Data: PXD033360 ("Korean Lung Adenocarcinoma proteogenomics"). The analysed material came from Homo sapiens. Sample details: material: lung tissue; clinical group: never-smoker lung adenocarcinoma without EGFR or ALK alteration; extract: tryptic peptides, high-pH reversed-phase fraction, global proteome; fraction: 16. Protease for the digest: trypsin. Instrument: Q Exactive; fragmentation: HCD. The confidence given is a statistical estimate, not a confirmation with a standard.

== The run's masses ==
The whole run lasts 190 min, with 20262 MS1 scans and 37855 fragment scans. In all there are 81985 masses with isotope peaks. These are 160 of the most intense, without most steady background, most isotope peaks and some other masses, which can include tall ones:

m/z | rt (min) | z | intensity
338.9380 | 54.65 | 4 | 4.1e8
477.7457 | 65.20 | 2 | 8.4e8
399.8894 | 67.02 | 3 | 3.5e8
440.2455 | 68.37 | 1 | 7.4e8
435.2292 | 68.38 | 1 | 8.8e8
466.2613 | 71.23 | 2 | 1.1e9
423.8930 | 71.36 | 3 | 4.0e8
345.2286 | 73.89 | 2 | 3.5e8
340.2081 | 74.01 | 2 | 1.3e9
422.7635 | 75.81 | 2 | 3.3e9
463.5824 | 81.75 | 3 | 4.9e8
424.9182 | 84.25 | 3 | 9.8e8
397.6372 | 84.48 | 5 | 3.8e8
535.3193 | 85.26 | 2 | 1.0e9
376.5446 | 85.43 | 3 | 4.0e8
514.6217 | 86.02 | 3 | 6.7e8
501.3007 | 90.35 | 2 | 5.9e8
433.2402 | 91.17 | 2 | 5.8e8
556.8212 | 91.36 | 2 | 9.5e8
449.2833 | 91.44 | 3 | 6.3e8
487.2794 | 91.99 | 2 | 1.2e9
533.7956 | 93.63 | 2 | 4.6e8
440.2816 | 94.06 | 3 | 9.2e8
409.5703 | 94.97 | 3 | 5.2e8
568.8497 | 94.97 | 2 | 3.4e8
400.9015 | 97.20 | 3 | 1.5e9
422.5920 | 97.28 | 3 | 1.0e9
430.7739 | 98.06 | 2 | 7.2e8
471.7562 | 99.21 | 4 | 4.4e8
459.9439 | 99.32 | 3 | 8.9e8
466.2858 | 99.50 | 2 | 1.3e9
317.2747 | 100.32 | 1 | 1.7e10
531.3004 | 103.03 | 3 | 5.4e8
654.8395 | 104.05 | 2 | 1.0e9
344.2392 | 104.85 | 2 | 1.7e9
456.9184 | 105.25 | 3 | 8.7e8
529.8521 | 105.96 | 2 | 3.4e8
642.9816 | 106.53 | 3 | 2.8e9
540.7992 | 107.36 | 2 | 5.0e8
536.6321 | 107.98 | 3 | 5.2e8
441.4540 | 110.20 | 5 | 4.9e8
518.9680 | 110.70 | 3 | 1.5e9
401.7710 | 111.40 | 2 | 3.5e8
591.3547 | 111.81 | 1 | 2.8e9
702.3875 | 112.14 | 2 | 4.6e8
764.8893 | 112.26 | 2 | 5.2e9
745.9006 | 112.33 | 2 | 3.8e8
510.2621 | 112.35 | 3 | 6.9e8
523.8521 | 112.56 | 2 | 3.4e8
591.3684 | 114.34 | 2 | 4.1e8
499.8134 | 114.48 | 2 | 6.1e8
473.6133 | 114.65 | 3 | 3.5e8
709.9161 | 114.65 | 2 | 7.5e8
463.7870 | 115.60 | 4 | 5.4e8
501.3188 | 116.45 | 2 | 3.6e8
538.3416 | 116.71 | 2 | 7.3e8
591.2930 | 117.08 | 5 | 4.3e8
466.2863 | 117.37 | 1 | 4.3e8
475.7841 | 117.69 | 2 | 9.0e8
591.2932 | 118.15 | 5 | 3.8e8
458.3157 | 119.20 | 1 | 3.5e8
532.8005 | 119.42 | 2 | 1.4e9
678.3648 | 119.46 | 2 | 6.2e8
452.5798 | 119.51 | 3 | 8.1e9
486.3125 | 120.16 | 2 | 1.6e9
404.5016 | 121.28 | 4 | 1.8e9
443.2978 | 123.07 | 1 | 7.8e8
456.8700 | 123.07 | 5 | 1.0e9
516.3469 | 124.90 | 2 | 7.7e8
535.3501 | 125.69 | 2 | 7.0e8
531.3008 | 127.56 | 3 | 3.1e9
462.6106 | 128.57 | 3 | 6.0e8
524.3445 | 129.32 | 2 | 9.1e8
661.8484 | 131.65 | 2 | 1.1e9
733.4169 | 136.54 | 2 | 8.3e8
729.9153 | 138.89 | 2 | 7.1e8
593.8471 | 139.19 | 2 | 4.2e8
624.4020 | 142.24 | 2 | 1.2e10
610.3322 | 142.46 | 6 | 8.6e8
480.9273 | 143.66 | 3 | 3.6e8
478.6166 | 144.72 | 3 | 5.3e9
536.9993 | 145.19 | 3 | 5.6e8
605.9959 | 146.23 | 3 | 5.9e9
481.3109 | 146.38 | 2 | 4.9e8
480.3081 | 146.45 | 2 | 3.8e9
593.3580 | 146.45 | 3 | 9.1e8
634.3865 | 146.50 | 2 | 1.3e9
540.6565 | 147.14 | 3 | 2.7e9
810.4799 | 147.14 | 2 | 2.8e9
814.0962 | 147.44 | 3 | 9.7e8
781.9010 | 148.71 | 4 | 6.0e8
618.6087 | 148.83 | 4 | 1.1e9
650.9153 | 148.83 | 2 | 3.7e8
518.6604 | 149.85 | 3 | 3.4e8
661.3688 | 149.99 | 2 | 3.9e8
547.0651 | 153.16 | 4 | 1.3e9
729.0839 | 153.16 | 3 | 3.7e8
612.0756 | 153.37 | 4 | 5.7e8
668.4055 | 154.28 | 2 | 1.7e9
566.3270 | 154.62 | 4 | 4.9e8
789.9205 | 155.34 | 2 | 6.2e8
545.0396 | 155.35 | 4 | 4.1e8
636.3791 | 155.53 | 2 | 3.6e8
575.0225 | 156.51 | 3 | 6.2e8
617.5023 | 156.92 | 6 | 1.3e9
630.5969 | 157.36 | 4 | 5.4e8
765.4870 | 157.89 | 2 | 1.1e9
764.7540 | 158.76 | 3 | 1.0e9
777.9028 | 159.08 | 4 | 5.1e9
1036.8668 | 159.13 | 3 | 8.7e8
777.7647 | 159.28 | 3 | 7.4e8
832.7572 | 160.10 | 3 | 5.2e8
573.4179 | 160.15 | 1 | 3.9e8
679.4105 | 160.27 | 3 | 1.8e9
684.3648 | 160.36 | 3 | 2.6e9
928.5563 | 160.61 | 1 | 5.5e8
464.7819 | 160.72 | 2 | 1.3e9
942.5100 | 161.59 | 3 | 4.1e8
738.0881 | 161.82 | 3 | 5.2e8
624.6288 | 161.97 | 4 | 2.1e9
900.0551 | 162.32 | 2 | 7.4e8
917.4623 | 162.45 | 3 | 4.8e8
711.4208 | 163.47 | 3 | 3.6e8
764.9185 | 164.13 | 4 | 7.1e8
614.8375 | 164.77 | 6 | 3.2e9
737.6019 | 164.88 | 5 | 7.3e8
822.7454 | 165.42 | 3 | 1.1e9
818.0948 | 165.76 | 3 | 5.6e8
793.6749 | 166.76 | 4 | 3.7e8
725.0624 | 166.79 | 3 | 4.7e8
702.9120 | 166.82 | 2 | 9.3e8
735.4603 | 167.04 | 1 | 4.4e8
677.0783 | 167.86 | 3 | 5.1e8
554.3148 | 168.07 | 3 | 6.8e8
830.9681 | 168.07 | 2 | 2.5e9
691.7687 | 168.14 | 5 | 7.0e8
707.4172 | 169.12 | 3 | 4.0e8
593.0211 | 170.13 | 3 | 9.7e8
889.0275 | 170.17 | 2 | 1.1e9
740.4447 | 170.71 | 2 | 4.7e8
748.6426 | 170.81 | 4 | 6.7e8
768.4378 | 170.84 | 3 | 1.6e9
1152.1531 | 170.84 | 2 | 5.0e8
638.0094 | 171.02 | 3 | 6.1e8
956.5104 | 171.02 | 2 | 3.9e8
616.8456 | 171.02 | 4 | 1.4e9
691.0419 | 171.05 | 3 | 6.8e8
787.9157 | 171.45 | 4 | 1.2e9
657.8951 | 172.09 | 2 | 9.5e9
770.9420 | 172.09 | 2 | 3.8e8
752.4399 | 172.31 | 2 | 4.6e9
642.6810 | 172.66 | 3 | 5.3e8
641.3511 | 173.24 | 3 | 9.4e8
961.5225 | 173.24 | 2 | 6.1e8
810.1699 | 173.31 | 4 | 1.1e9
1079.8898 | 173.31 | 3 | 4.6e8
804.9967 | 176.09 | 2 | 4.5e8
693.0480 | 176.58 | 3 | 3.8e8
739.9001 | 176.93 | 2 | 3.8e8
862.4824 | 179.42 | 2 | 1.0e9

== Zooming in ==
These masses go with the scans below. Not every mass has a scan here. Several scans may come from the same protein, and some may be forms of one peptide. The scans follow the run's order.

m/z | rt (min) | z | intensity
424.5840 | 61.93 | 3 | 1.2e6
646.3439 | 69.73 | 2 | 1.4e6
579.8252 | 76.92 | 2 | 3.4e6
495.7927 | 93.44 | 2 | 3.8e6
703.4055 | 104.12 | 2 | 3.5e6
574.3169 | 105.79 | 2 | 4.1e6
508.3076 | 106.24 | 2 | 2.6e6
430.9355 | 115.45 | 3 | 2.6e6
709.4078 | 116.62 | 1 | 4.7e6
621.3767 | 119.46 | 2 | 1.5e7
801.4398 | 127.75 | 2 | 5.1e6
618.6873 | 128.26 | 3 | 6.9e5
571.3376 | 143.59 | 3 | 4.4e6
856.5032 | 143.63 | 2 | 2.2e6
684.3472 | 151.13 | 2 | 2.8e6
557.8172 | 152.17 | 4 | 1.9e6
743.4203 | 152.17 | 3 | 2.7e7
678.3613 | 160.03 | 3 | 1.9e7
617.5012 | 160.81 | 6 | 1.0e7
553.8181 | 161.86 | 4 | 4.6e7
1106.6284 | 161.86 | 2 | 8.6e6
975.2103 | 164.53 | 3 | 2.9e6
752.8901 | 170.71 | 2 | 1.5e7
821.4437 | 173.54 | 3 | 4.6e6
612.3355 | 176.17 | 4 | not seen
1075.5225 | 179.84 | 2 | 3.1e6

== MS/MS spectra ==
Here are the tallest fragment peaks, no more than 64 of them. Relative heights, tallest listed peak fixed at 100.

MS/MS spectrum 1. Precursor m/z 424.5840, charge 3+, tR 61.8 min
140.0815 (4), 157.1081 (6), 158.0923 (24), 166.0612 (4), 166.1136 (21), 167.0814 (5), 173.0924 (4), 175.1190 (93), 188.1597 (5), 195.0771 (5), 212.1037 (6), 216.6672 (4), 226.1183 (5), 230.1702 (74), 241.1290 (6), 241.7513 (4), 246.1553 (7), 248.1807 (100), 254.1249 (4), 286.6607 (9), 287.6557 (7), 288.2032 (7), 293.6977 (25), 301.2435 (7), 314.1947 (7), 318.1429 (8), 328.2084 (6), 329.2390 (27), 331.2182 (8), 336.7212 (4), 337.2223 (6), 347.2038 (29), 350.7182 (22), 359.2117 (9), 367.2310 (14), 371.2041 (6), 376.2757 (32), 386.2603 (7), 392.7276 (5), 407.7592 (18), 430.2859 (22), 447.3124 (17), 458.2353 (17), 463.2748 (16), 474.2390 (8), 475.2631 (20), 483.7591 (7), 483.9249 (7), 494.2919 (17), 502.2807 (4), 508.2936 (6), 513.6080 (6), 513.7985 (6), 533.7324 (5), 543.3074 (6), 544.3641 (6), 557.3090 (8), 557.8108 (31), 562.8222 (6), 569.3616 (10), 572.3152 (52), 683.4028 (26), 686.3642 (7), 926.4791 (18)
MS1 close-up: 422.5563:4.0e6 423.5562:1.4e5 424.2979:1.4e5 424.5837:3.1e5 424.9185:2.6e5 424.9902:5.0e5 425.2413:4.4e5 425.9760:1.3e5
Leading candidate: (tmt)-VTRNPQTAR, probability 99%
From: Pyruvate kinase PKM (PKM, P14618)
Annotated peaks: 175.1190 is y1, 246.1553 is y2, 347.2038 is y3, 475.2631 is y4, 572.3152 is y5, 286.6607 is y5²⁺, 686.3642 is y6, 329.2390 is b1, 430.2859 is b2, 293.6977 is b3²⁺, 350.7182 is b4²⁺, 463.2748 is b6²⁺, 513.7985 is b7²⁺, 157.1081 is y1-H2O, 158.0923 is y1-NH3, 458.2353 is y4-NH3, 926.4791 is y8-NH3, 569.3616 is b3-NH3, 683.4028 is b4-NH3, 301.2435 is a1, 173.0924 is TA internal, 212.1037 is NP internal, 226.1183 is PQ internal, 230.1702 is tag ion

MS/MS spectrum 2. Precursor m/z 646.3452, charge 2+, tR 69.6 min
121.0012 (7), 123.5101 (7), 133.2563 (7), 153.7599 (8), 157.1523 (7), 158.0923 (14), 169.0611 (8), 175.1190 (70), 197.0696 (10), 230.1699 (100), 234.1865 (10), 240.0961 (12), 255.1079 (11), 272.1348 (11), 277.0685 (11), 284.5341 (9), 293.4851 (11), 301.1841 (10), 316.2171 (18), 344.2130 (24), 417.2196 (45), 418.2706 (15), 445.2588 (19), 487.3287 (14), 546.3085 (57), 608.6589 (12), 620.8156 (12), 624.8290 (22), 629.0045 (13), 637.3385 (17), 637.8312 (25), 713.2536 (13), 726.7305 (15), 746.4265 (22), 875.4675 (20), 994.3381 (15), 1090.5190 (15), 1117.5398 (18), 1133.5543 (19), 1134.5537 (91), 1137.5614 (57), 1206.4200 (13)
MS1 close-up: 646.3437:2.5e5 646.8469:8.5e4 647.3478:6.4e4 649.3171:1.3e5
Leading candidate: (tmt)-NTTVTEQNR, probability 98%
From: Protein CLEC16A (CLEC16A, Q2KHT3)
Annotated peaks: 175.1190 is y1, 417.2196 is y3, 344.2130 is b1, 445.2588 is b2, 546.3085 is b3, 746.4265 is b5, 875.4675 is b6, 158.0923 is y1-NH3, 272.1348 is y2-NH3, 316.2171 is a1, 637.3385 is parent-H2O²⁺, 637.8312 is parent-NH3²⁺, 230.1699 is tag ion

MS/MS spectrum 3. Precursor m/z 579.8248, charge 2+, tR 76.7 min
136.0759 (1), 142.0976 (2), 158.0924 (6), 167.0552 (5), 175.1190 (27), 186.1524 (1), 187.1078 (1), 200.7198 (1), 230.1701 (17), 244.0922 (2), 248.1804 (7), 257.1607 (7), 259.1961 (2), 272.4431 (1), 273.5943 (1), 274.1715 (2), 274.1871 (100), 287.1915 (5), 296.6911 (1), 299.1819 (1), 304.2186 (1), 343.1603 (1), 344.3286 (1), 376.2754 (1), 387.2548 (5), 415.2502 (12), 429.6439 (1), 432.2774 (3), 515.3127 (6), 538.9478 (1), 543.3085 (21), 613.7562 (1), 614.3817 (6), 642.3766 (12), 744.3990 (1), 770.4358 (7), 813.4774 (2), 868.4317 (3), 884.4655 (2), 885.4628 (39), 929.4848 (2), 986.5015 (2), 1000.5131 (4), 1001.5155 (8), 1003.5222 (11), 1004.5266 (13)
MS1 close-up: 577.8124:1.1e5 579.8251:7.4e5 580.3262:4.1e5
Leading candidate: (tmt)-GQQVQDVR, probability 99%
From: Toll-like receptor 2 (TLR2, O60603)
Annotated peaks: 175.1190 is y1, 274.1871 is y2, 744.3990 is y6, 287.1915 is b1, 415.2502 is b2, 543.3085 is b3, 642.3766 is b4, 770.4358 is b5, 885.4628 is b6, 158.0924 is y1-NH3, 257.1607 is y2-NH3, 868.4317 is b6-NH3, 259.1961 is a1, 387.2548 is a2, 515.3127 is a3, 614.3817 is a4, 244.0922 is QD internal, 343.1603 is VQD internal, 230.1701 is tag ion

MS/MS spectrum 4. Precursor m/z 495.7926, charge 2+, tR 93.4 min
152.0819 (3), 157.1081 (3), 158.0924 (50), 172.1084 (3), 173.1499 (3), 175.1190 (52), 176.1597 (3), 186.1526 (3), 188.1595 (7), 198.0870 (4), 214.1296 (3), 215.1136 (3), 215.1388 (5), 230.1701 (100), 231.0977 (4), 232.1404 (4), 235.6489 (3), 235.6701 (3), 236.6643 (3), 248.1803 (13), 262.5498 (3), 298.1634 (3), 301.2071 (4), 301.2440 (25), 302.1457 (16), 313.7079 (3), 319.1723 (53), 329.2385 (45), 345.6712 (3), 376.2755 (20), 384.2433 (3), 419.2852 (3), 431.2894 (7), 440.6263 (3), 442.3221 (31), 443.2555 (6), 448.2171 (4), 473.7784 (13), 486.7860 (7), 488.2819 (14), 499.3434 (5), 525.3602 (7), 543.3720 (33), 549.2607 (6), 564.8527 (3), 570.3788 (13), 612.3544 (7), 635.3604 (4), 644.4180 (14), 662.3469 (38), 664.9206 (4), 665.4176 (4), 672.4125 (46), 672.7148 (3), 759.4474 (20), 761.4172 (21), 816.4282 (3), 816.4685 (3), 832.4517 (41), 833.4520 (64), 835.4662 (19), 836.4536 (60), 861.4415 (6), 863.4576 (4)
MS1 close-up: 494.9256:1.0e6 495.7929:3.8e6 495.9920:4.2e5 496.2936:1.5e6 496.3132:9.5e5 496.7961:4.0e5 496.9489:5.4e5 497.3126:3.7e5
Leading candidate: (tmt)-VLTESGR, probability 99%
From: a variant or close relative of Pyruvate kinase PKM (PKM, P14618)
Annotated peaks: 175.1190 is y1, 232.1404 is y2, 319.1723 is y3, 448.2171 is y4, 549.2607 is y5, 662.3469 is y6, 329.2385 is b1, 442.3221 is b2, 543.3720 is b3, 672.4125 is b4, 759.4474 is b5, 816.4685 is b6, 157.1081 is y1-H2O, 158.0924 is y1-NH3, 214.1296 is y2-H2O, 215.1136 is y2-NH3, 302.1457 is y3-NH3, 525.3602 is b3-H2O, 301.2440 is a1, 644.4180 is a4, 486.7860 is parent-H2O²⁺, 215.1388 is LT internal, 231.0977 is TE internal, 230.1701 is tag ion

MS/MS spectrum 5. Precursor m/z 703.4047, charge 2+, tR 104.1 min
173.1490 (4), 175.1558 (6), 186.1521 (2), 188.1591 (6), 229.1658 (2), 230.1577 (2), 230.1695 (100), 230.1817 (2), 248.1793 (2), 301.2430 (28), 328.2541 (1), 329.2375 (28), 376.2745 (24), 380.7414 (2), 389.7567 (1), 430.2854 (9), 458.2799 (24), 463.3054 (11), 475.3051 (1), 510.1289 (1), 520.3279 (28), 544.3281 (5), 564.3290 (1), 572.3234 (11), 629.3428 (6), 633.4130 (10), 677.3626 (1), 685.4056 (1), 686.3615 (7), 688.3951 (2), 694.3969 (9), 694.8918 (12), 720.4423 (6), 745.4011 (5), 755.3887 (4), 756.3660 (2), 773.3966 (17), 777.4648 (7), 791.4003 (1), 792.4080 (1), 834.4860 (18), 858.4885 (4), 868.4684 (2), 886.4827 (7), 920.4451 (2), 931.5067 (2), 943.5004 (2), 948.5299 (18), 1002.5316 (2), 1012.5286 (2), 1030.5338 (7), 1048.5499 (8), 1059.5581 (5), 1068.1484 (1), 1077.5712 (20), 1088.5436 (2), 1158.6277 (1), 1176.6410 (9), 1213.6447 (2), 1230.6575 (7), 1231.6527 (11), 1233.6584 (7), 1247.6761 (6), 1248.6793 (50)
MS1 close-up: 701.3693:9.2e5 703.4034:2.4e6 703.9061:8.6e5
Leading candidate: (tmt)-VENGGSLGSK(tmt), probability 99%
From: Pyruvate kinase PKM (PKM, P14618)
Annotated peaks: 376.2745 is y1, 463.3054 is y2, 520.3279 is y3, 633.4130 is y4, 720.4423 is y5, 777.4648 is y6, 834.4860 is y7, 948.5299 is y8, 1077.5712 is y9, 329.2375 is b1, 458.2799 is b2, 572.3234 is b3, 629.3428 is b4, 686.3615 is b5, 773.3966 is b6, 886.4827 is b7, 943.5004 is b8, 1030.5338 is b9, 931.5067 is y8-NH3, 1059.5581 is y9-H2O, 755.3887 is b6-H2O, 756.3660 is b6-NH3, 868.4684 is b7-H2O, 1012.5286 is b9-H2O, 301.2430 is a1, 430.2854 is a2, 544.3281 is a3, 745.4011 is a6, 858.4885 is a7, 694.3969 is parent-H2O²⁺, 694.8918 is parent-NH3²⁺, 230.1695 is tag ion

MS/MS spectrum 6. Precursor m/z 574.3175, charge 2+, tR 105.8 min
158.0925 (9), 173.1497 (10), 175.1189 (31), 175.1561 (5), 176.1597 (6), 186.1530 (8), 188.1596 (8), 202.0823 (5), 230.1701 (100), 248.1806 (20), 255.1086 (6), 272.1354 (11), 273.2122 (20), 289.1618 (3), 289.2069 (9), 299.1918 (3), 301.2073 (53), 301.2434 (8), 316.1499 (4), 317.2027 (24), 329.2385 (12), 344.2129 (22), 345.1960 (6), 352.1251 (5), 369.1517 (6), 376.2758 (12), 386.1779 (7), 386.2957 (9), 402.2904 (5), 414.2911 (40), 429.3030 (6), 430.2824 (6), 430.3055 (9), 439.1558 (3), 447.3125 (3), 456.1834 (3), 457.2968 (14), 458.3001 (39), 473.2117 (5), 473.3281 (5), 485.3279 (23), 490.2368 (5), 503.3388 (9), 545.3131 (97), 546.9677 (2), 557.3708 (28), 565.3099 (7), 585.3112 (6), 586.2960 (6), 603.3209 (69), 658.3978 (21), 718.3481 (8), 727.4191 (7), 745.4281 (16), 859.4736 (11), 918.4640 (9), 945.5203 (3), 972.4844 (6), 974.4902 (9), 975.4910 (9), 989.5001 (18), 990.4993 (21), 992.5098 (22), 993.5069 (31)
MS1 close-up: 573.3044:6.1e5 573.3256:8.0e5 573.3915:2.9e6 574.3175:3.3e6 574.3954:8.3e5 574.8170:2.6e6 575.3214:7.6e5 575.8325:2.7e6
Leading candidate: (tmt)-SLDLSNNR, probability 99%
From: Toll-like receptor 2 (TLR2, O60603)
Annotated peaks: 175.1189 is y1, 289.1618 is y2, 490.2368 is y4, 603.3209 is y5, 718.3481 is y6, 317.2027 is b1, 430.2824 is b2, 545.3131 is b3, 658.3978 is b4, 745.4281 is b5, 859.4736 is b6, 158.0925 is y1-NH3, 272.1354 is y2-NH3, 386.1779 is y3-NH3, 473.2117 is y4-NH3, 585.3112 is y5-H2O, 586.2960 is y5-NH3, 727.4191 is b5-H2O, 289.2069 is a1, 402.2904 is a2, 565.3099 is parent-H2O²⁺, 316.1499 is DLS internal, 230.1701 is tag ion

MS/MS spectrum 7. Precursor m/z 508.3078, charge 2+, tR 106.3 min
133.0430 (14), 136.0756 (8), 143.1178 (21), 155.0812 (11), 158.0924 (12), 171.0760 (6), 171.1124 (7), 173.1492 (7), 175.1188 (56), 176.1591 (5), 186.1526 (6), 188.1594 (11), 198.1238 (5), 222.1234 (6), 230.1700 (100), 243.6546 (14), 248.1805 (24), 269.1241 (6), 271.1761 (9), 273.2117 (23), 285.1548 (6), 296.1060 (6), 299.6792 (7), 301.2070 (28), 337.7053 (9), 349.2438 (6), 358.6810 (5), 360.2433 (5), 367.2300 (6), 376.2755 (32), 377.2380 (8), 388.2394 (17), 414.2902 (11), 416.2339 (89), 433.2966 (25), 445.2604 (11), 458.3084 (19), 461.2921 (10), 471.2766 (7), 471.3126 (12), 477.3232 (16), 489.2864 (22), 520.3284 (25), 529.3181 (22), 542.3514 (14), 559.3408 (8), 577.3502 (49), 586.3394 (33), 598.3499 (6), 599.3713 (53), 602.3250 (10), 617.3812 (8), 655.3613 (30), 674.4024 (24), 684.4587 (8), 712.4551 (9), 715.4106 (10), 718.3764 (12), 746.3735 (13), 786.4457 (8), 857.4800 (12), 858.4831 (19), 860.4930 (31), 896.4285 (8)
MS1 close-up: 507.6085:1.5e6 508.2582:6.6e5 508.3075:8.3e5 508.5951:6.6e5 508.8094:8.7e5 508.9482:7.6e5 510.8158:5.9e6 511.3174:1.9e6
Leading candidate: (tmt)-ALGAGIER, probability 99%
From: Heterogeneous nuclear ribonucleoprotein M (HNRNPM, P52272)
Annotated peaks: 175.1188 is y1, 602.3250 is y6, 715.4106 is y7, 301.2070 is b1, 414.2902 is b2, 471.3126 is b3, 542.3514 is b4, 599.3713 is b5, 712.4551 is b6, 158.0924 is y1-NH3, 273.2117 is a1, 684.4587 is a6, 230.1700 is tag ion

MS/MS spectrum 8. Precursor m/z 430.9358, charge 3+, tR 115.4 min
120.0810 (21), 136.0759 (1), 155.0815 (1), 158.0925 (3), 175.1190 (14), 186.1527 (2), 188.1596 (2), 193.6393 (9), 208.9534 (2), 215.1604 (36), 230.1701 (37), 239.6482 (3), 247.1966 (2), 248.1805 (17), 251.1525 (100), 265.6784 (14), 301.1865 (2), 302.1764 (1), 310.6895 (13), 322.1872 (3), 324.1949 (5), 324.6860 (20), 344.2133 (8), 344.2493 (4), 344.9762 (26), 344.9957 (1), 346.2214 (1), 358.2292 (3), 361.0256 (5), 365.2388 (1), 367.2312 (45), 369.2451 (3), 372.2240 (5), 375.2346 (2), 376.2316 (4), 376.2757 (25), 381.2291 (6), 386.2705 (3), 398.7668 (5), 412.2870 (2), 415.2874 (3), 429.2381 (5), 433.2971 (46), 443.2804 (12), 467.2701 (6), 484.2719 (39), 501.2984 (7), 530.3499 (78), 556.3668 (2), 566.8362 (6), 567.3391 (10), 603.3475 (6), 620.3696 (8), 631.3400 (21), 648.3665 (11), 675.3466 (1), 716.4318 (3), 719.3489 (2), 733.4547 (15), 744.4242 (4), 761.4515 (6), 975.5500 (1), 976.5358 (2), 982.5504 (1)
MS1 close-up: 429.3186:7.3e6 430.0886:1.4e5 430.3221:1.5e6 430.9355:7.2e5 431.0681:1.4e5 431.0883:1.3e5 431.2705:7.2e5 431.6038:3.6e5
Leading candidate: (tmt)-RDFIPGK(tmt), probability 99%
From: Toll-like receptor 2 (TLR2, O60603)
Annotated peaks: 376.2757 is y1, 433.2971 is y2, 530.3499 is y3, 265.6784 is y3²⁺, 386.2705 is b1, 193.6393 is b1²⁺, 501.2984 is b2, 251.1525 is b2²⁺, 648.3665 is b3, 324.6860 is b3²⁺, 761.4515 is b4, 381.2291 is b4²⁺, 415.2874 is y2-H2O, 484.2719 is b2-NH3, 631.3400 is b3-NH3, 744.4242 is b4-NH3, 372.2240 is b4-H2O²⁺, 620.3696 is a3, 733.4547 is a4, 155.0815 is PG internal, 120.0810 is F immonium, 230.1701 is tag ion

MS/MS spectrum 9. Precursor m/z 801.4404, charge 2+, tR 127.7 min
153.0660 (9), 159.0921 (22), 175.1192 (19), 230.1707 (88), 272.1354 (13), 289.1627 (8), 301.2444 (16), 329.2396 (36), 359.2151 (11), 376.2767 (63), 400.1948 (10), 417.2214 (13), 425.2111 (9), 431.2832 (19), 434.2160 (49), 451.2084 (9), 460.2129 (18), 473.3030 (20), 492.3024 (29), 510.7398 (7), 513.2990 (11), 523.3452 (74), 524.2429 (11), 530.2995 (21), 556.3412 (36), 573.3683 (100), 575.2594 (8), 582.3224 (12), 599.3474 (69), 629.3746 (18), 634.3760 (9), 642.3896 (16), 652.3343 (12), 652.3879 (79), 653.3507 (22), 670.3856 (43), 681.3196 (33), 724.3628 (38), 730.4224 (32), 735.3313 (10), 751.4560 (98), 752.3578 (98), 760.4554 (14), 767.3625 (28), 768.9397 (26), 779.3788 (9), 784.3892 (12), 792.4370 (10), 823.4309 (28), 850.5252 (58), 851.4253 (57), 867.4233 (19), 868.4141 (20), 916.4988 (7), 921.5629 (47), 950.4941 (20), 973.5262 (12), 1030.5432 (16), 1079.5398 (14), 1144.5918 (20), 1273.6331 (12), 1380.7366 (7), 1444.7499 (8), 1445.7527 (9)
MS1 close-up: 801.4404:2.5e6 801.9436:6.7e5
Leading candidate: (tmt)-SRGC(triox)AVVEFK(tmt), probability 90%
From: Heterogeneous nuclear ribonucleoprotein M (HNRNPM, P52272)
Annotated peaks: 376.2767 is y1, 523.3452 is y2, 652.3879 is y3, 751.4560 is y4, 850.5252 is y5, 921.5629 is y6, 473.3030 is b2, 681.3196 is b4, 752.3578 is b5, 851.4253 is b6, 950.4941 is b7, 1079.5398 is b8, 634.3760 is y3-H2O, 513.2990 is b3-NH3, 735.3313 is b5-NH3, 724.3628 is a5, 823.4309 is a6, 792.4370 is parent-H2O²⁺, 230.1707 is tag ion

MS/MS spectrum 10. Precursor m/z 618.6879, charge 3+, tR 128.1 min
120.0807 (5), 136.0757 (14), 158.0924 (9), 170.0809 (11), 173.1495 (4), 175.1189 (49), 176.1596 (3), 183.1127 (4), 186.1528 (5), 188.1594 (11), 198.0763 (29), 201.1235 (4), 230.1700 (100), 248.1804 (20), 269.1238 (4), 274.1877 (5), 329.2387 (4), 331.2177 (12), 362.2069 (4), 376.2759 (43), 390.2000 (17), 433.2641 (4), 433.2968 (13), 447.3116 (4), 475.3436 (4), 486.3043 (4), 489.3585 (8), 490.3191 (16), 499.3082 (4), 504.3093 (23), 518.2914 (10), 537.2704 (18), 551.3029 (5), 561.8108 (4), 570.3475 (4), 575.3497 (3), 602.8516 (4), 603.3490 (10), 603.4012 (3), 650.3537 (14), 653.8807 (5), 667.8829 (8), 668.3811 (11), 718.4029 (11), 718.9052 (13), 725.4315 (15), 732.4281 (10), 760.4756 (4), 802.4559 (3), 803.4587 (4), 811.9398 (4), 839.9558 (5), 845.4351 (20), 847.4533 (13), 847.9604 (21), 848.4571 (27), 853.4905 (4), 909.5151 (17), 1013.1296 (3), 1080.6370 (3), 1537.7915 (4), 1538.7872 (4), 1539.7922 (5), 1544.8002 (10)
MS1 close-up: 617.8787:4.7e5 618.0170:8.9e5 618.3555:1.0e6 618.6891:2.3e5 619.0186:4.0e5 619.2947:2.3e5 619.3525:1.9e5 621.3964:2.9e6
Leading candidate: (tmt)-C(cam)FIK(tmt)PTETLER isolated at M+2, probability 99%
From: Protein CLEC16A (CLEC16A, Q2KHT3)
Annotated peaks: 175.1189 is y1, 518.2914 is y4, 845.4351 is y7, 390.2000 is b1, 537.2704 is b2, 650.3537 is b3, 504.3093 is b4²⁺, 667.8829 is b7²⁺, 718.4029 is b8²⁺, 158.0924 is y1-NH3, 362.2069 is a1, 120.0807 is F immonium, 230.1700 is tag ion, 668.3811 is b7²⁺ M+1, 718.9052 is b8²⁺ M+1

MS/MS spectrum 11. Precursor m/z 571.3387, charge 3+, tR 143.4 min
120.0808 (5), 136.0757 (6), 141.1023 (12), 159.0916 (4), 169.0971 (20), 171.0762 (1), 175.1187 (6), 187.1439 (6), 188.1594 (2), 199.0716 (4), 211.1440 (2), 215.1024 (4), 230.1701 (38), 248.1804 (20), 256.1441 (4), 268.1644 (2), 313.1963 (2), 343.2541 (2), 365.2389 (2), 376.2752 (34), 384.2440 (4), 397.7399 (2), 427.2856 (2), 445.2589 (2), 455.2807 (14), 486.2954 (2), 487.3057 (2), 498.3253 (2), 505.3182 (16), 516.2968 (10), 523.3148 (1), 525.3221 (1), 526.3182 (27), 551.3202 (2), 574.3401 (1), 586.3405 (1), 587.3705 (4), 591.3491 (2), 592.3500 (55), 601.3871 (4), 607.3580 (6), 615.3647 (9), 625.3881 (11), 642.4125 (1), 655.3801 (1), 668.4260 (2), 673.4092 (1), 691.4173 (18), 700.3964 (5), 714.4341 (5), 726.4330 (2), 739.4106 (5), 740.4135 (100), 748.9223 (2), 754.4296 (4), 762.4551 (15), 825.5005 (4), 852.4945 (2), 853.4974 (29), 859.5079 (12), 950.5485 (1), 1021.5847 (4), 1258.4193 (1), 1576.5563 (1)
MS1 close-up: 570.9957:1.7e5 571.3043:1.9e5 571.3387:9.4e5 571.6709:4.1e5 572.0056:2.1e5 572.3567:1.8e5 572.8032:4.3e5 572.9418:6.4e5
Leading candidate: (tmt)-PGAAVDLPAVSEK(tmt), probability 99%
From: Pyruvate kinase PKM (PKM, P14618)
Annotated peaks: 376.2752 is y1, 505.3182 is y2, 592.3500 is y3, 691.4173 is y4, 762.4551 is y5, 859.5079 is y6, 384.2440 is b2, 455.2807 is b3, 526.3182 is b4, 625.3881 is b5, 740.4135 is b6, 853.4974 is b7, 950.5485 is b8, 1021.5847 is b9, 487.3057 is y2-H2O, 574.3401 is y3-H2O, 673.4092 is y4-H2O, 427.2856 is a3, 498.3253 is a4, 825.5005 is a7, 141.1023 is PA-CO internal, 169.0971 is PA internal, 211.1440 is LP internal, 215.1024 is VD internal, 268.1644 is PAV internal, 230.1701 is tag ion

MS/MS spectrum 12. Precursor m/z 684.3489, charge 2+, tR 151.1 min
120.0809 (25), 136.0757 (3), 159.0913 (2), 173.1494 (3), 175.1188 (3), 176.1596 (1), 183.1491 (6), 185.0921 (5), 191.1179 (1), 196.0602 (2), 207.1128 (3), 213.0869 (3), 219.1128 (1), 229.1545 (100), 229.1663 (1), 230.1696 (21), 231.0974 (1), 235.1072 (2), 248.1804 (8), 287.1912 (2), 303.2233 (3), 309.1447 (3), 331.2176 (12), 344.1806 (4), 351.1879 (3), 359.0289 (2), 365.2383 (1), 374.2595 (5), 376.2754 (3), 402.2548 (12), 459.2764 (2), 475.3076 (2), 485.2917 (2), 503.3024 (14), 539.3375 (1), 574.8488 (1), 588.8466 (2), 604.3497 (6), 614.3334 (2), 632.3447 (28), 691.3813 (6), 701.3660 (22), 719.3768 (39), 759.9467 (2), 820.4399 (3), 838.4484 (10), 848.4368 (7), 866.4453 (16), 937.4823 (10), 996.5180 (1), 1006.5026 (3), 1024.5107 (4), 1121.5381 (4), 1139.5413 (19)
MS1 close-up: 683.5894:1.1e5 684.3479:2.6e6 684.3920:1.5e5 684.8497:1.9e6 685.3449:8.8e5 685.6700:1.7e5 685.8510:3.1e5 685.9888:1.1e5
Leading candidate: (tmt)-TATESFASDPI, probability 99%
From: Pyruvate kinase PKM (PKM, P14618)
Annotated peaks: 229.1545 is y2, 344.1806 is y3, 331.2176 is b1, 402.2548 is b2, 503.3024 is b3, 632.3447 is b4, 719.3768 is b5, 866.4453 is b6, 937.4823 is b7, 1024.5107 is b8, 1139.5413 is b9, 485.2917 is b3-H2O, 614.3334 is b4-H2O, 701.3660 is b5-H2O, 848.4368 is b6-H2O, 1006.5026 is b8-H2O, 1121.5381 is b9-H2O, 303.2233 is a1, 374.2595 is a2, 475.3076 is a3, 604.3497 is a4, 691.3813 is a5, 838.4484 is a6, 996.5180 is a8, 185.0921 is DP-CO internal, 191.1179 is FA-CO internal, 207.1128 is SF-CO internal, 213.0869 is DP internal, 219.1128 is FA internal, 231.0974 is TE internal, 235.1072 is SF internal, 120.0809 is F immonium, 230.1696 is tag ion

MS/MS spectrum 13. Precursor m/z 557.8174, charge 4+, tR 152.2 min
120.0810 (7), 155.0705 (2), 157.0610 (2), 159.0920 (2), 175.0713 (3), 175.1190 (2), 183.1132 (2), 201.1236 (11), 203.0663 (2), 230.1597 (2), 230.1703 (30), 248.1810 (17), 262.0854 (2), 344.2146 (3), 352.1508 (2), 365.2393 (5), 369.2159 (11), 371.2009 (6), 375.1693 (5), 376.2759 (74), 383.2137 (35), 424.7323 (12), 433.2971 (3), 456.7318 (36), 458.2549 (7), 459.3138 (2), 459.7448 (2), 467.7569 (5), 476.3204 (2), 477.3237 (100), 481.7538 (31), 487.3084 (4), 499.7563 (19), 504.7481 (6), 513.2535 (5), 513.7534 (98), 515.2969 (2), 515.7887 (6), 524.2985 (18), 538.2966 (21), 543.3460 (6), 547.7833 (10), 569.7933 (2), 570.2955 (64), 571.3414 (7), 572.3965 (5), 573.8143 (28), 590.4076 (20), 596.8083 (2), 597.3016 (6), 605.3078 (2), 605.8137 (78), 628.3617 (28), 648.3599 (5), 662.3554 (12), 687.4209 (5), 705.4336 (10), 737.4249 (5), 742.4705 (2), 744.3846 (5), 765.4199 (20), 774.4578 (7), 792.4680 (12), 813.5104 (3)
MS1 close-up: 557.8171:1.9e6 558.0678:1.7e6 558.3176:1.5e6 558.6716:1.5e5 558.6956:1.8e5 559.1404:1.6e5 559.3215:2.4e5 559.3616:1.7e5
Leading candidate: (tmt)-NGGLGHM(ox)NIALLSDLTK(tmt), probability 99%
From: Thioredoxin-dependent peroxide reductase, mitochondrial (PRDX3, P30048)
Annotated peaks: 376.2759 is y1, 477.3237 is y2, 590.4076 is y3, 705.4336 is y4, 792.4680 is y5, 344.2146 is b1, 458.2549 is b3, 571.3414 is b4, 628.3617 is b5, 765.4199 is b6, 383.2137 is b6²⁺, 456.7318 is b7²⁺, 513.7534 is b8²⁺, 570.2955 is b9²⁺, 605.8137 is b10²⁺, 662.3554 is b11²⁺, 459.3138 is y2-H2O, 230.1597 is y2-H2O²⁺, 572.3965 is y3-H2O, 687.4209 is y4-H2O, 774.4578 is y5-H2O, 504.7481 is b8-H2O²⁺, 596.8083 is b10-H2O²⁺, 597.3016 is b10-NH3²⁺, 543.3460 is a4, 737.4249 is a6, 175.0713 is SD-CO internal, 183.1132 is LS-H2O internal, 201.1236 is LS internal, 203.0663 is SD internal, 262.0854 is M(ox)N internal, 375.1693 is M(ox)NI internal, 230.1703 is tag ion

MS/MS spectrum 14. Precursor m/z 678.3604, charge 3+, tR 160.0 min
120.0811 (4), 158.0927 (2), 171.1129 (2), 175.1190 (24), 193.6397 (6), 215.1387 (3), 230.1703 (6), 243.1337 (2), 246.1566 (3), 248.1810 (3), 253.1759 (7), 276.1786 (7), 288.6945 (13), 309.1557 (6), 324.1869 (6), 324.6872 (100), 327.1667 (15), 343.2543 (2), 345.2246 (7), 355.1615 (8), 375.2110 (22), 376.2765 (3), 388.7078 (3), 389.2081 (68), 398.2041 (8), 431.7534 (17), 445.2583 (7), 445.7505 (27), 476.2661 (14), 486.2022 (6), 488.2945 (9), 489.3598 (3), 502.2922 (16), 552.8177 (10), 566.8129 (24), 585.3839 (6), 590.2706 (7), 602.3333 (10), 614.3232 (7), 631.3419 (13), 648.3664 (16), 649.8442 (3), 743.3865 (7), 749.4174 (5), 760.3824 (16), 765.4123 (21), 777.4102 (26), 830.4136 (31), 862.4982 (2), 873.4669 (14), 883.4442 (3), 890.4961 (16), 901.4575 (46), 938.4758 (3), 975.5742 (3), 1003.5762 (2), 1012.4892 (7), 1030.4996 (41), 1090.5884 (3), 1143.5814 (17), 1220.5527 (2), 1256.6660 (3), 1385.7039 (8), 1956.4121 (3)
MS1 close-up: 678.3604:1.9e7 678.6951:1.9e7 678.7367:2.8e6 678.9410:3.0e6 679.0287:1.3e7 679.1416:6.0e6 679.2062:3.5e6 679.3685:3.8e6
Leading candidate: (tmt)-RFDEILEASD(-h2o)GIMVAR, probability 80%; or (tmt)-RFDEILEAS(-h2o)DGIMVAR, probability 5%; or none of these, probability 15%
From: Pyruvate kinase PKM (PKM, P14618)
Annotated peaks, assuming the first: 175.1190 is y1, 246.1566 is y2, 345.2246 is y3, 476.2661 is y4, 743.3865 is y7, 830.4136 is y8, 901.4575 is y9, 1030.4996 is y10, 1143.5814 is y11, 1256.6660 is y12, 1385.7039 is y13, 193.6397 is b1²⁺, 648.3664 is b3, 324.6872 is b3²⁺, 777.4102 is b4, 389.2081 is b4²⁺, 890.4961 is b5, 445.7505 is b5²⁺, 1003.5762 is b6, 502.2922 is b6²⁺, 566.8129 is b7²⁺, 602.3333 is b8²⁺, 158.0927 is y1-NH3, 883.4442 is y9-H2O, 1012.4892 is y10-H2O, 631.3419 is b3-NH3, 760.3824 is b4-NH3, 873.4669 is b5-NH3, 749.4174 is a4, 862.4982 is a5, 171.1129 is GI internal, 215.1387 is EI-CO internal, 243.1337 is EI internal, 355.1615 is SD(-h2o)GI internal, 120.0811 is F immonium, 230.1703 is tag ion

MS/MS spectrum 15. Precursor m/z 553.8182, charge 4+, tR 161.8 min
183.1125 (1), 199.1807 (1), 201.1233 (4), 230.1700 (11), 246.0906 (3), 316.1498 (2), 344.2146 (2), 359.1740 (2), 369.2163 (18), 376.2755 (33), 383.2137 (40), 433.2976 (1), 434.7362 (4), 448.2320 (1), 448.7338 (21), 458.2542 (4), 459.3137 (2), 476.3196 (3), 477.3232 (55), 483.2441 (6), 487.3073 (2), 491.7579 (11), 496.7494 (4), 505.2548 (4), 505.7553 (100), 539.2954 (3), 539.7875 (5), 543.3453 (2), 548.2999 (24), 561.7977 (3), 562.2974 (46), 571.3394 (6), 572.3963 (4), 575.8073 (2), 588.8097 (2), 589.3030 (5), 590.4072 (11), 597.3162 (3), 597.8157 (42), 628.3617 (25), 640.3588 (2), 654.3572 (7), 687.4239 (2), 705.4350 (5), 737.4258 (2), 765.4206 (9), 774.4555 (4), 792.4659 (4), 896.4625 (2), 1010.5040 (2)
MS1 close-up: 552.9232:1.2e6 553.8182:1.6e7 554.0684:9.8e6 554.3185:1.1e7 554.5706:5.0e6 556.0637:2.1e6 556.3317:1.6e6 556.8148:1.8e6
Compared with scan 13, the neutral mass is about 16.00 Da lighter. The peaks in common include that scan's b5, b6, b6²⁺, y1, y2, y3, y4 and y5. Moved by the same mass, divided by the ion's charge: scan 13's b7²⁺ to 448.7338, b8²⁺ to 505.7553, b9²⁺ to 562.2974, b10²⁺ to 597.8157, b11²⁺ to 654.3572.
Leading candidate: (tmt)-NGGLGHMNIALLSDLTK(tmt), probability 99%
From: Thioredoxin-dependent peroxide reductase, mitochondrial (PRDX3, P30048)
Annotated peaks: 376.2755 is y1, 477.3232 is y2, 590.4072 is y3, 705.4350 is y4, 792.4659 is y5, 344.2146 is b1, 458.2542 is b3, 571.3394 is b4, 628.3617 is b5, 765.4206 is b6, 383.2137 is b6²⁺, 896.4625 is b7, 448.7338 is b7²⁺, 1010.5040 is b8, 505.7553 is b8²⁺, 562.2974 is b9²⁺, 597.8157 is b10²⁺, 654.3572 is b11²⁺, 459.3137 is y2-H2O, 572.3963 is y3-H2O, 687.4239 is y4-H2O, 774.4555 is y5-H2O, 496.7494 is b8-H2O²⁺, 588.8097 is b10-H2O²⁺, 589.3030 is b10-NH3²⁺, 543.3453 is a4, 737.4258 is a6, 183.1125 is LS-H2O internal, 201.1233 is LS internal, 246.0906 is MN internal, 316.1498 is LSD internal, 359.1740 is MNI internal, 230.1700 is tag ion

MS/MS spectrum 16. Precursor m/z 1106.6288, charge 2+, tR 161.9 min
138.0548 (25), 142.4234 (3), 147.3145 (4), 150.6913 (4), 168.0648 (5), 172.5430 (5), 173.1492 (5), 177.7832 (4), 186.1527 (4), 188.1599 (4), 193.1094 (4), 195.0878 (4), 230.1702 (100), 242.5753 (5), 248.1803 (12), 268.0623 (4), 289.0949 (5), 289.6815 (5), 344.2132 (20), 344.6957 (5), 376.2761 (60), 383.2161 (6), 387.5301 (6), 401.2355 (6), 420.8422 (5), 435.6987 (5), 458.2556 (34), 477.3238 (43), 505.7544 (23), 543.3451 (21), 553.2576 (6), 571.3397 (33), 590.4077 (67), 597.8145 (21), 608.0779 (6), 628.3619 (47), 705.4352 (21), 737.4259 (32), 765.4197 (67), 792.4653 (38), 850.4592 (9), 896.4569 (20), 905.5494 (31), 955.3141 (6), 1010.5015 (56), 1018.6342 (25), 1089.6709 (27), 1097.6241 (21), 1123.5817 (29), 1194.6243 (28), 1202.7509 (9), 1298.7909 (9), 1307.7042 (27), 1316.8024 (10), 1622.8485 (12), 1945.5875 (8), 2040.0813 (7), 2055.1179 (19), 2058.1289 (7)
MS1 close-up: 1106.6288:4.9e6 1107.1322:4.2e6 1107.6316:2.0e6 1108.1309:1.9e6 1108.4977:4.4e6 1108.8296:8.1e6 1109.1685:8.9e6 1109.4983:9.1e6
The same neutral mass as scan 15, at another charge and at about the same time. Recurring here: that scan's b8, b8²⁺, b10²⁺, y1, y2, y3, y4 and y5.
Leading candidate: (tmt)-NGGLGHMNIALLSDLTK(tmt), probability 99%
From: Thioredoxin-dependent peroxide reductase, mitochondrial (PRDX3, P30048)
Annotated peaks: 376.2761 is y1, 477.3238 is y2, 590.4077 is y3, 705.4352 is y4, 792.4653 is y5, 905.5494 is y6, 1018.6342 is y7, 1089.6709 is y8, 1202.7509 is y9, 1316.8024 is y10, 344.2132 is b1, 401.2355 is b2, 458.2556 is b3, 571.3397 is b4, 628.3619 is b5, 765.4197 is b6, 896.4569 is b7, 1010.5015 is b8, 505.7544 is b8²⁺, 1123.5817 is b9, 1194.6243 is b10, 597.8145 is b10²⁺, 1307.7042 is b11, 1622.8485 is b14, 1298.7909 is y10-H2O, 543.3451 is a4, 737.4259 is a6, 1097.6241 is parent-H2O²⁺, 195.0878 is GH internal, 230.1702 is tag ion

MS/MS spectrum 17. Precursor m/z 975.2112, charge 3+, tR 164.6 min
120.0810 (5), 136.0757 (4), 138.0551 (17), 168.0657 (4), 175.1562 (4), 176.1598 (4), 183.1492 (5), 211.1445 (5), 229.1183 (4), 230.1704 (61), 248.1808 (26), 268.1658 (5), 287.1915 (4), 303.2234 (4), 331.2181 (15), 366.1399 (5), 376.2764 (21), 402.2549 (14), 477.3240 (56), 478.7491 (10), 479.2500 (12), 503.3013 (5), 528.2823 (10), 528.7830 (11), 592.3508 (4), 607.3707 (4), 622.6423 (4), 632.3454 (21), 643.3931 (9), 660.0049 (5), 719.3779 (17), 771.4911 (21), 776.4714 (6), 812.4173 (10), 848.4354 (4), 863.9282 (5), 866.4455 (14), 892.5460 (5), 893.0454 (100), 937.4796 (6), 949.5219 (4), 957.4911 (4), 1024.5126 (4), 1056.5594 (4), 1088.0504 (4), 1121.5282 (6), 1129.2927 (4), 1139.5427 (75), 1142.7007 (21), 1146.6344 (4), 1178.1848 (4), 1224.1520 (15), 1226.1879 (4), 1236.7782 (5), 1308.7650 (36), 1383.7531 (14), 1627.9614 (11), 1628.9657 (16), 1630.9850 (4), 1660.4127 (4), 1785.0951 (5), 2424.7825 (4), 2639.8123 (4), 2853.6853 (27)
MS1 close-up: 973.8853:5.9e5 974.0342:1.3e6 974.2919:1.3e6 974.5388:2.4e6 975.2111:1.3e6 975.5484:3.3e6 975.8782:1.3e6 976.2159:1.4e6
Against scan 12, the neutral mass is about 1555.93 Da heavier. The peaks in common include scan 12's b2, b3, b4, b5, b6, b7, b8 and b9. Shifted by that mass: scan 12's y2 to 1785.0951 (y14 here).
Leading candidate: (tmt)-TATESFASDPILYRPVAVALDTK(tmt), probability 99%
From: Pyruvate kinase PKM (PKM, P14618)
Annotated peaks: 376.2764 is y1, 477.3240 is y2, 592.3508 is y3, 776.4714 is y5, 1142.7007 is y9, 1785.0951 is y14, 893.0454 is y14²⁺, 1146.6344 is y19²⁺, 331.2181 is b1, 402.2549 is b2, 503.3013 is b3, 632.3454 is b4, 719.3779 is b5, 866.4455 is b6, 937.4796 is b7, 1024.5126 is b8, 1139.5427 is b9, 1224.1520 is b21²⁺, 848.4354 is b6-H2O, 1121.5282 is b9-H2O, 303.2234 is a1, 183.1492 is PI-CO internal, 211.1445 is PI internal, 229.1183 is LD internal, 268.1658 is PVA internal, 643.3931 is PILYR internal, 120.0810 is F immonium, 136.0757 is Y immonium, 230.1704 is tag ion

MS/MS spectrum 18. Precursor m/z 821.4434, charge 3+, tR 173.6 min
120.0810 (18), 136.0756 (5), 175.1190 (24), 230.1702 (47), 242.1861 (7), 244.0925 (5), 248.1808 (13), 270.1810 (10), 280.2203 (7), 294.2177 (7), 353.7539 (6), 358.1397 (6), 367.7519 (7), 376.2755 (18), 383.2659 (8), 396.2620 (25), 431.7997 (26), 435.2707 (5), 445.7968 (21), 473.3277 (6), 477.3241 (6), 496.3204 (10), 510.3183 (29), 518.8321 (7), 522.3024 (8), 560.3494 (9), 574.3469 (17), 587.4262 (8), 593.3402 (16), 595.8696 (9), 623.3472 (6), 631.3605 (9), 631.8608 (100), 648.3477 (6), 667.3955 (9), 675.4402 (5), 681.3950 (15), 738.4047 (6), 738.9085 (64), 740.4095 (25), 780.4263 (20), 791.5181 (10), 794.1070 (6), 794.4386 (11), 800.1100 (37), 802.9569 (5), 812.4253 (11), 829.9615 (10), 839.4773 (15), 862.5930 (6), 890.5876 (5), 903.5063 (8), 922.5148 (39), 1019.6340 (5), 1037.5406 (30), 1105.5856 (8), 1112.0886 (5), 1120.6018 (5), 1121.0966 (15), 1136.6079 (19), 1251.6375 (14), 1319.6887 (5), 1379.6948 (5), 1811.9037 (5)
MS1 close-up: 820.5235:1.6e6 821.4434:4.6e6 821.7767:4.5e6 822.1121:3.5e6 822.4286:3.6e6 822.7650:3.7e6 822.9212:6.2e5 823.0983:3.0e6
Leading candidate: (tmt)-K(tmt)FGVEQDVDM(ox)VFASFIR, probability 99%
From: Pyruvate kinase PKM (PKM, P14618)
Annotated peaks: 175.1190 is y1, 435.2707 is y3, 522.3024 is y4, 593.3402 is y5, 740.4095 is y6, 839.4773 is y7, 587.4262 is b1, 294.2177 is b1²⁺, 367.7519 is b2²⁺, 791.5181 is b3, 396.2620 is b3²⁺, 890.5876 is b4, 445.7968 is b4²⁺, 1019.6340 is b5, 510.3183 is b5²⁺, 574.3469 is b6²⁺, 631.8608 is b7²⁺, 681.3950 is b8²⁺, 738.9085 is b9²⁺, 812.4253 is b10²⁺, 922.5148 is y8-CH4SO, 1037.5406 is y9-CH4SO, 1136.6079 is y10-CH4SO, 1251.6375 is y11-CH4SO, 1379.6948 is y12-CH4SO, 1811.9037 is y16-CH4SO, 623.3472 is b7-NH3²⁺, 862.5930 is a4, 800.1100 is parent-CH4SO³⁺, 244.0925 is QD internal, 120.0810 is F immonium, 230.1702 is tag ion

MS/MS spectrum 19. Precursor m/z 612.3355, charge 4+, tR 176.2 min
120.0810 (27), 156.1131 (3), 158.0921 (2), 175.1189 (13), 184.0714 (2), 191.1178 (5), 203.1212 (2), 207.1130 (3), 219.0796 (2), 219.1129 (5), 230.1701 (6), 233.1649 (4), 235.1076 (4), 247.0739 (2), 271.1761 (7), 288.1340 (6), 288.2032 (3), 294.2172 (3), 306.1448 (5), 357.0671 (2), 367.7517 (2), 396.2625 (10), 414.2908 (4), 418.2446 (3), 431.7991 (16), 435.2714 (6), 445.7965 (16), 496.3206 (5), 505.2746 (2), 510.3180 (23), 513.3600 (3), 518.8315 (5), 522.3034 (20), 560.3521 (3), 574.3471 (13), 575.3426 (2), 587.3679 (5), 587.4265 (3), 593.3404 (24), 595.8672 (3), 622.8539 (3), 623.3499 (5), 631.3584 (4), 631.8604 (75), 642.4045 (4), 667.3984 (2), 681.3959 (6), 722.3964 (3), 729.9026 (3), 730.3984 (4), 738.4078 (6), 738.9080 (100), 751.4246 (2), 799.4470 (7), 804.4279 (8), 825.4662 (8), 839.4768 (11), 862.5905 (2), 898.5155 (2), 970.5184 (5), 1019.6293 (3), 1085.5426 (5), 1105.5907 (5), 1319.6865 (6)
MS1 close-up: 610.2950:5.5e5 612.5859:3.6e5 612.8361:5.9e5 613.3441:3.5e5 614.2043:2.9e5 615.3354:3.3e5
Against scan 18, this peptide measures about 16.00 Da lighter. The peaks in common include that scan's b7²⁺, b8²⁺, b9²⁺, y1, y3, y4, y5 and y7. Moved by the same mass, divided by the ion's charge: scan 18's b10²⁺ to 804.4279.
Leading candidate: (tmt)-K(tmt)FGVEQDVDMVFASFIR, probability 99%
From: Pyruvate kinase PKM (PKM, P14618)
Annotated peaks: 175.1189 is y1, 288.2032 is y2, 435.2714 is y3, 522.3034 is y4, 593.3404 is y5, 839.4768 is y7, 970.5184 is y8, 1085.5426 is y9, 587.4265 is b1, 294.2172 is b1²⁺, 367.7517 is b2²⁺, 396.2625 is b3²⁺, 445.7965 is b4²⁺, 1019.6293 is b5, 510.3180 is b5²⁺, 574.3471 is b6²⁺, 631.8604 is b7²⁺, 681.3959 is b8²⁺, 738.9080 is b9²⁺, 804.4279 is b10²⁺, 158.0921 is y1-NH3, 271.1761 is y2-NH3, 418.2446 is y3-NH3, 505.2746 is y4-NH3, 722.3964 is y6-H2O, 622.8539 is b7-H2O²⁺, 623.3499 is b7-NH3²⁺, 729.9026 is b9-H2O²⁺, 730.3984 is b9-NH3²⁺, 191.1178 is FA-CO internal, 207.1130 is SF-CO internal, 219.0796 is DM-CO internal, 219.1129 is FA internal, 235.1076 is SF internal, 247.0739 is DM internal, 288.1340 is FAS-H2O internal, 306.1448 is FAS internal, 120.0810 is F immonium, 230.1701 is tag ion

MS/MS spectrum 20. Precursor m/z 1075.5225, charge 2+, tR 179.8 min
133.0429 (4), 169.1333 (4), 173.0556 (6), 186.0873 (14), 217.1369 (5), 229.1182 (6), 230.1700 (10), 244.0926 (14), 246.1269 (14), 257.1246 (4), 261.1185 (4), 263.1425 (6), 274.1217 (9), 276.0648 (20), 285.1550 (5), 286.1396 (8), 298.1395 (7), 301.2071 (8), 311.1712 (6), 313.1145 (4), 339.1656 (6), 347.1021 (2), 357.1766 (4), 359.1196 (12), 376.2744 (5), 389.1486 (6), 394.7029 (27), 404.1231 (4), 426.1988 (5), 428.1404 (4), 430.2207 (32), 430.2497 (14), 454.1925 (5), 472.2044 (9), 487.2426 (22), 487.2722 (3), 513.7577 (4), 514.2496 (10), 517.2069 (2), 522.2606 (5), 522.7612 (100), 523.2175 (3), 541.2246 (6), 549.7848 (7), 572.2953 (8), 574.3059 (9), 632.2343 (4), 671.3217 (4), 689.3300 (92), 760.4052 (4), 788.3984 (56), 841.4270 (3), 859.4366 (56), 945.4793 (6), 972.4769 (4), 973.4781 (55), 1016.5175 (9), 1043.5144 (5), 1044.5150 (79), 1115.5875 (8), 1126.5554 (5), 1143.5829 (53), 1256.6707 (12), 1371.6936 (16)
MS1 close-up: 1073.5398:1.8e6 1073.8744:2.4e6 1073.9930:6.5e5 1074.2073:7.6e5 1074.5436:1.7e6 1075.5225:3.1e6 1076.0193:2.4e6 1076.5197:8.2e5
Leading candidate: (tmt)-AEGSDVANAVLDGADC(cam)IML, probability 99%
From: Pyruvate kinase PKM (PKM, P14618)
Annotated peaks: 263.1425 is y2, 301.2071 is b1, 430.2497 is b2, 487.2722 is b3, 574.3059 is b4, 689.3300 is b5, 788.3984 is b6, 859.4366 is b7, 973.4781 is b8, 1044.5150 is b9, 1143.5829 is b10, 1256.6707 is b11, 1371.6936 is b12, 671.3217 is b5-H2O, 841.4270 is b7-H2O, 1126.5554 is b10-NH3, 760.4052 is a6, 945.4793 is a8, 1016.5175 is a9, 1115.5875 is a10, 173.0556 is DG internal, 186.0873 is AN internal, 229.1182 is LD internal, 244.0926 is DGA internal, 246.1269 is C(cam)I-CO internal, 257.1246 is ANA internal, 274.1217 is C(cam)I internal, 276.0648 is DC(cam) internal, 285.1550 is VAN internal, 286.1396 is DVA internal, 347.1021 is ADC(cam) internal, 357.1766 is LDGA internal, 359.1196 is DGAD internal, 389.1486 is DC(cam)I internal, 404.1231 is GADC(cam) internal, 133.0429 is C(cam) immonium, 230.1700 is tag ion

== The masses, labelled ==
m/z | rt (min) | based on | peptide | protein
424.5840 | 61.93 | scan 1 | (tmt)-VTRNPQTAR | PKM
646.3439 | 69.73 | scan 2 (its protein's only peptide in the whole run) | (tmt)-NTTVTEQNR | CLEC16A (rests on one peptide)
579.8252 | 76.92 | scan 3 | (tmt)-GQQVQDVR | TLR2
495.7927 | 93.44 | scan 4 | (tmt)-VLTESGR | a variant or close relative of PKM
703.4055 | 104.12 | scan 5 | (tmt)-VENGGSLGSK(tmt) | PKM
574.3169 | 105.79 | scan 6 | (tmt)-SLDLSNNR | TLR2
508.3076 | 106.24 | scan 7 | (tmt)-ALGAGIER | HNRNPM
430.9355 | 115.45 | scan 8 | (tmt)-RDFIPGK(tmt) | TLR2
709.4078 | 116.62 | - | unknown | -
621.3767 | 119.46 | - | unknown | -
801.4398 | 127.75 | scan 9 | (tmt)-SRGC(triox)AVVEFK(tmt) | HNRNPM
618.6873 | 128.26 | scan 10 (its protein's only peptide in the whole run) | (tmt)-C(cam)FIK(tmt)PTETLER isolated at M+2 | CLEC16A (rests on one peptide)
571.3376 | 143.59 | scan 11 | (tmt)-PGAAVDLPAVSEK(tmt) | PKM
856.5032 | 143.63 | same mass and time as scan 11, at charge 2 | (tmt)-PGAAVDLPAVSEK(tmt) | PKM
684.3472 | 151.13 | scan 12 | (tmt)-TATESFASDPI | PKM
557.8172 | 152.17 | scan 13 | (tmt)-NGGLGHM(ox)NIALLSDLTK(tmt) | PRDX3
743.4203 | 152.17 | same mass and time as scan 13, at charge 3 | (tmt)-NGGLGHM(ox)NIALLSDLTK(tmt) | PRDX3
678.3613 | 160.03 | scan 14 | (tmt)-RFDEILEASD(-h2o)GIMVAR (site uncertain) | PKM
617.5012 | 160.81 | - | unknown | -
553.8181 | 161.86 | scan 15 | (tmt)-NGGLGHMNIALLSDLTK(tmt) | PRDX3
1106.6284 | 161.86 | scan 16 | (tmt)-NGGLGHMNIALLSDLTK(tmt) | PRDX3
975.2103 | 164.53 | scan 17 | (tmt)-TATESFASDPILYRPVAVALDTK(tmt) | PKM
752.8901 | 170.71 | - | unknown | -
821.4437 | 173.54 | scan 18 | (tmt)-K(tmt)FGVEQDVDM(ox)VFASFIR | PKM
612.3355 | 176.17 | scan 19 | (tmt)-K(tmt)FGVEQDVDMVFASFIR | PKM
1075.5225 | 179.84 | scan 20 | (tmt)-AEGSDVANAVLDGADC(cam)IML | PKM

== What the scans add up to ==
- Scans 1, 4, 5, 11, 12, 14, 17, 18, 19 and 20: 9 peptides of Pyruvate kinase PKM (PKM, P14618) or of its close relatives.
- Scans 2 and 10: 2 peptides of Protein CLEC16A (CLEC16A, Q2KHT3). These scans cover residues 36-44 and 364-374 of its 1053 residues.
- Scans 3, 6 and 8: 3 peptides of Toll-like receptor 2 (TLR2, O60603). These scans cover residues 56-63, 572-579 and 677-683 of its 784 residues.
- Scans 7 and 9: 2 peptides of Heterogeneous nuclear ribonucleoprotein M (HNRNPM, P52272). These scans cover residues 111-120 and 599-606 of its 730 residues.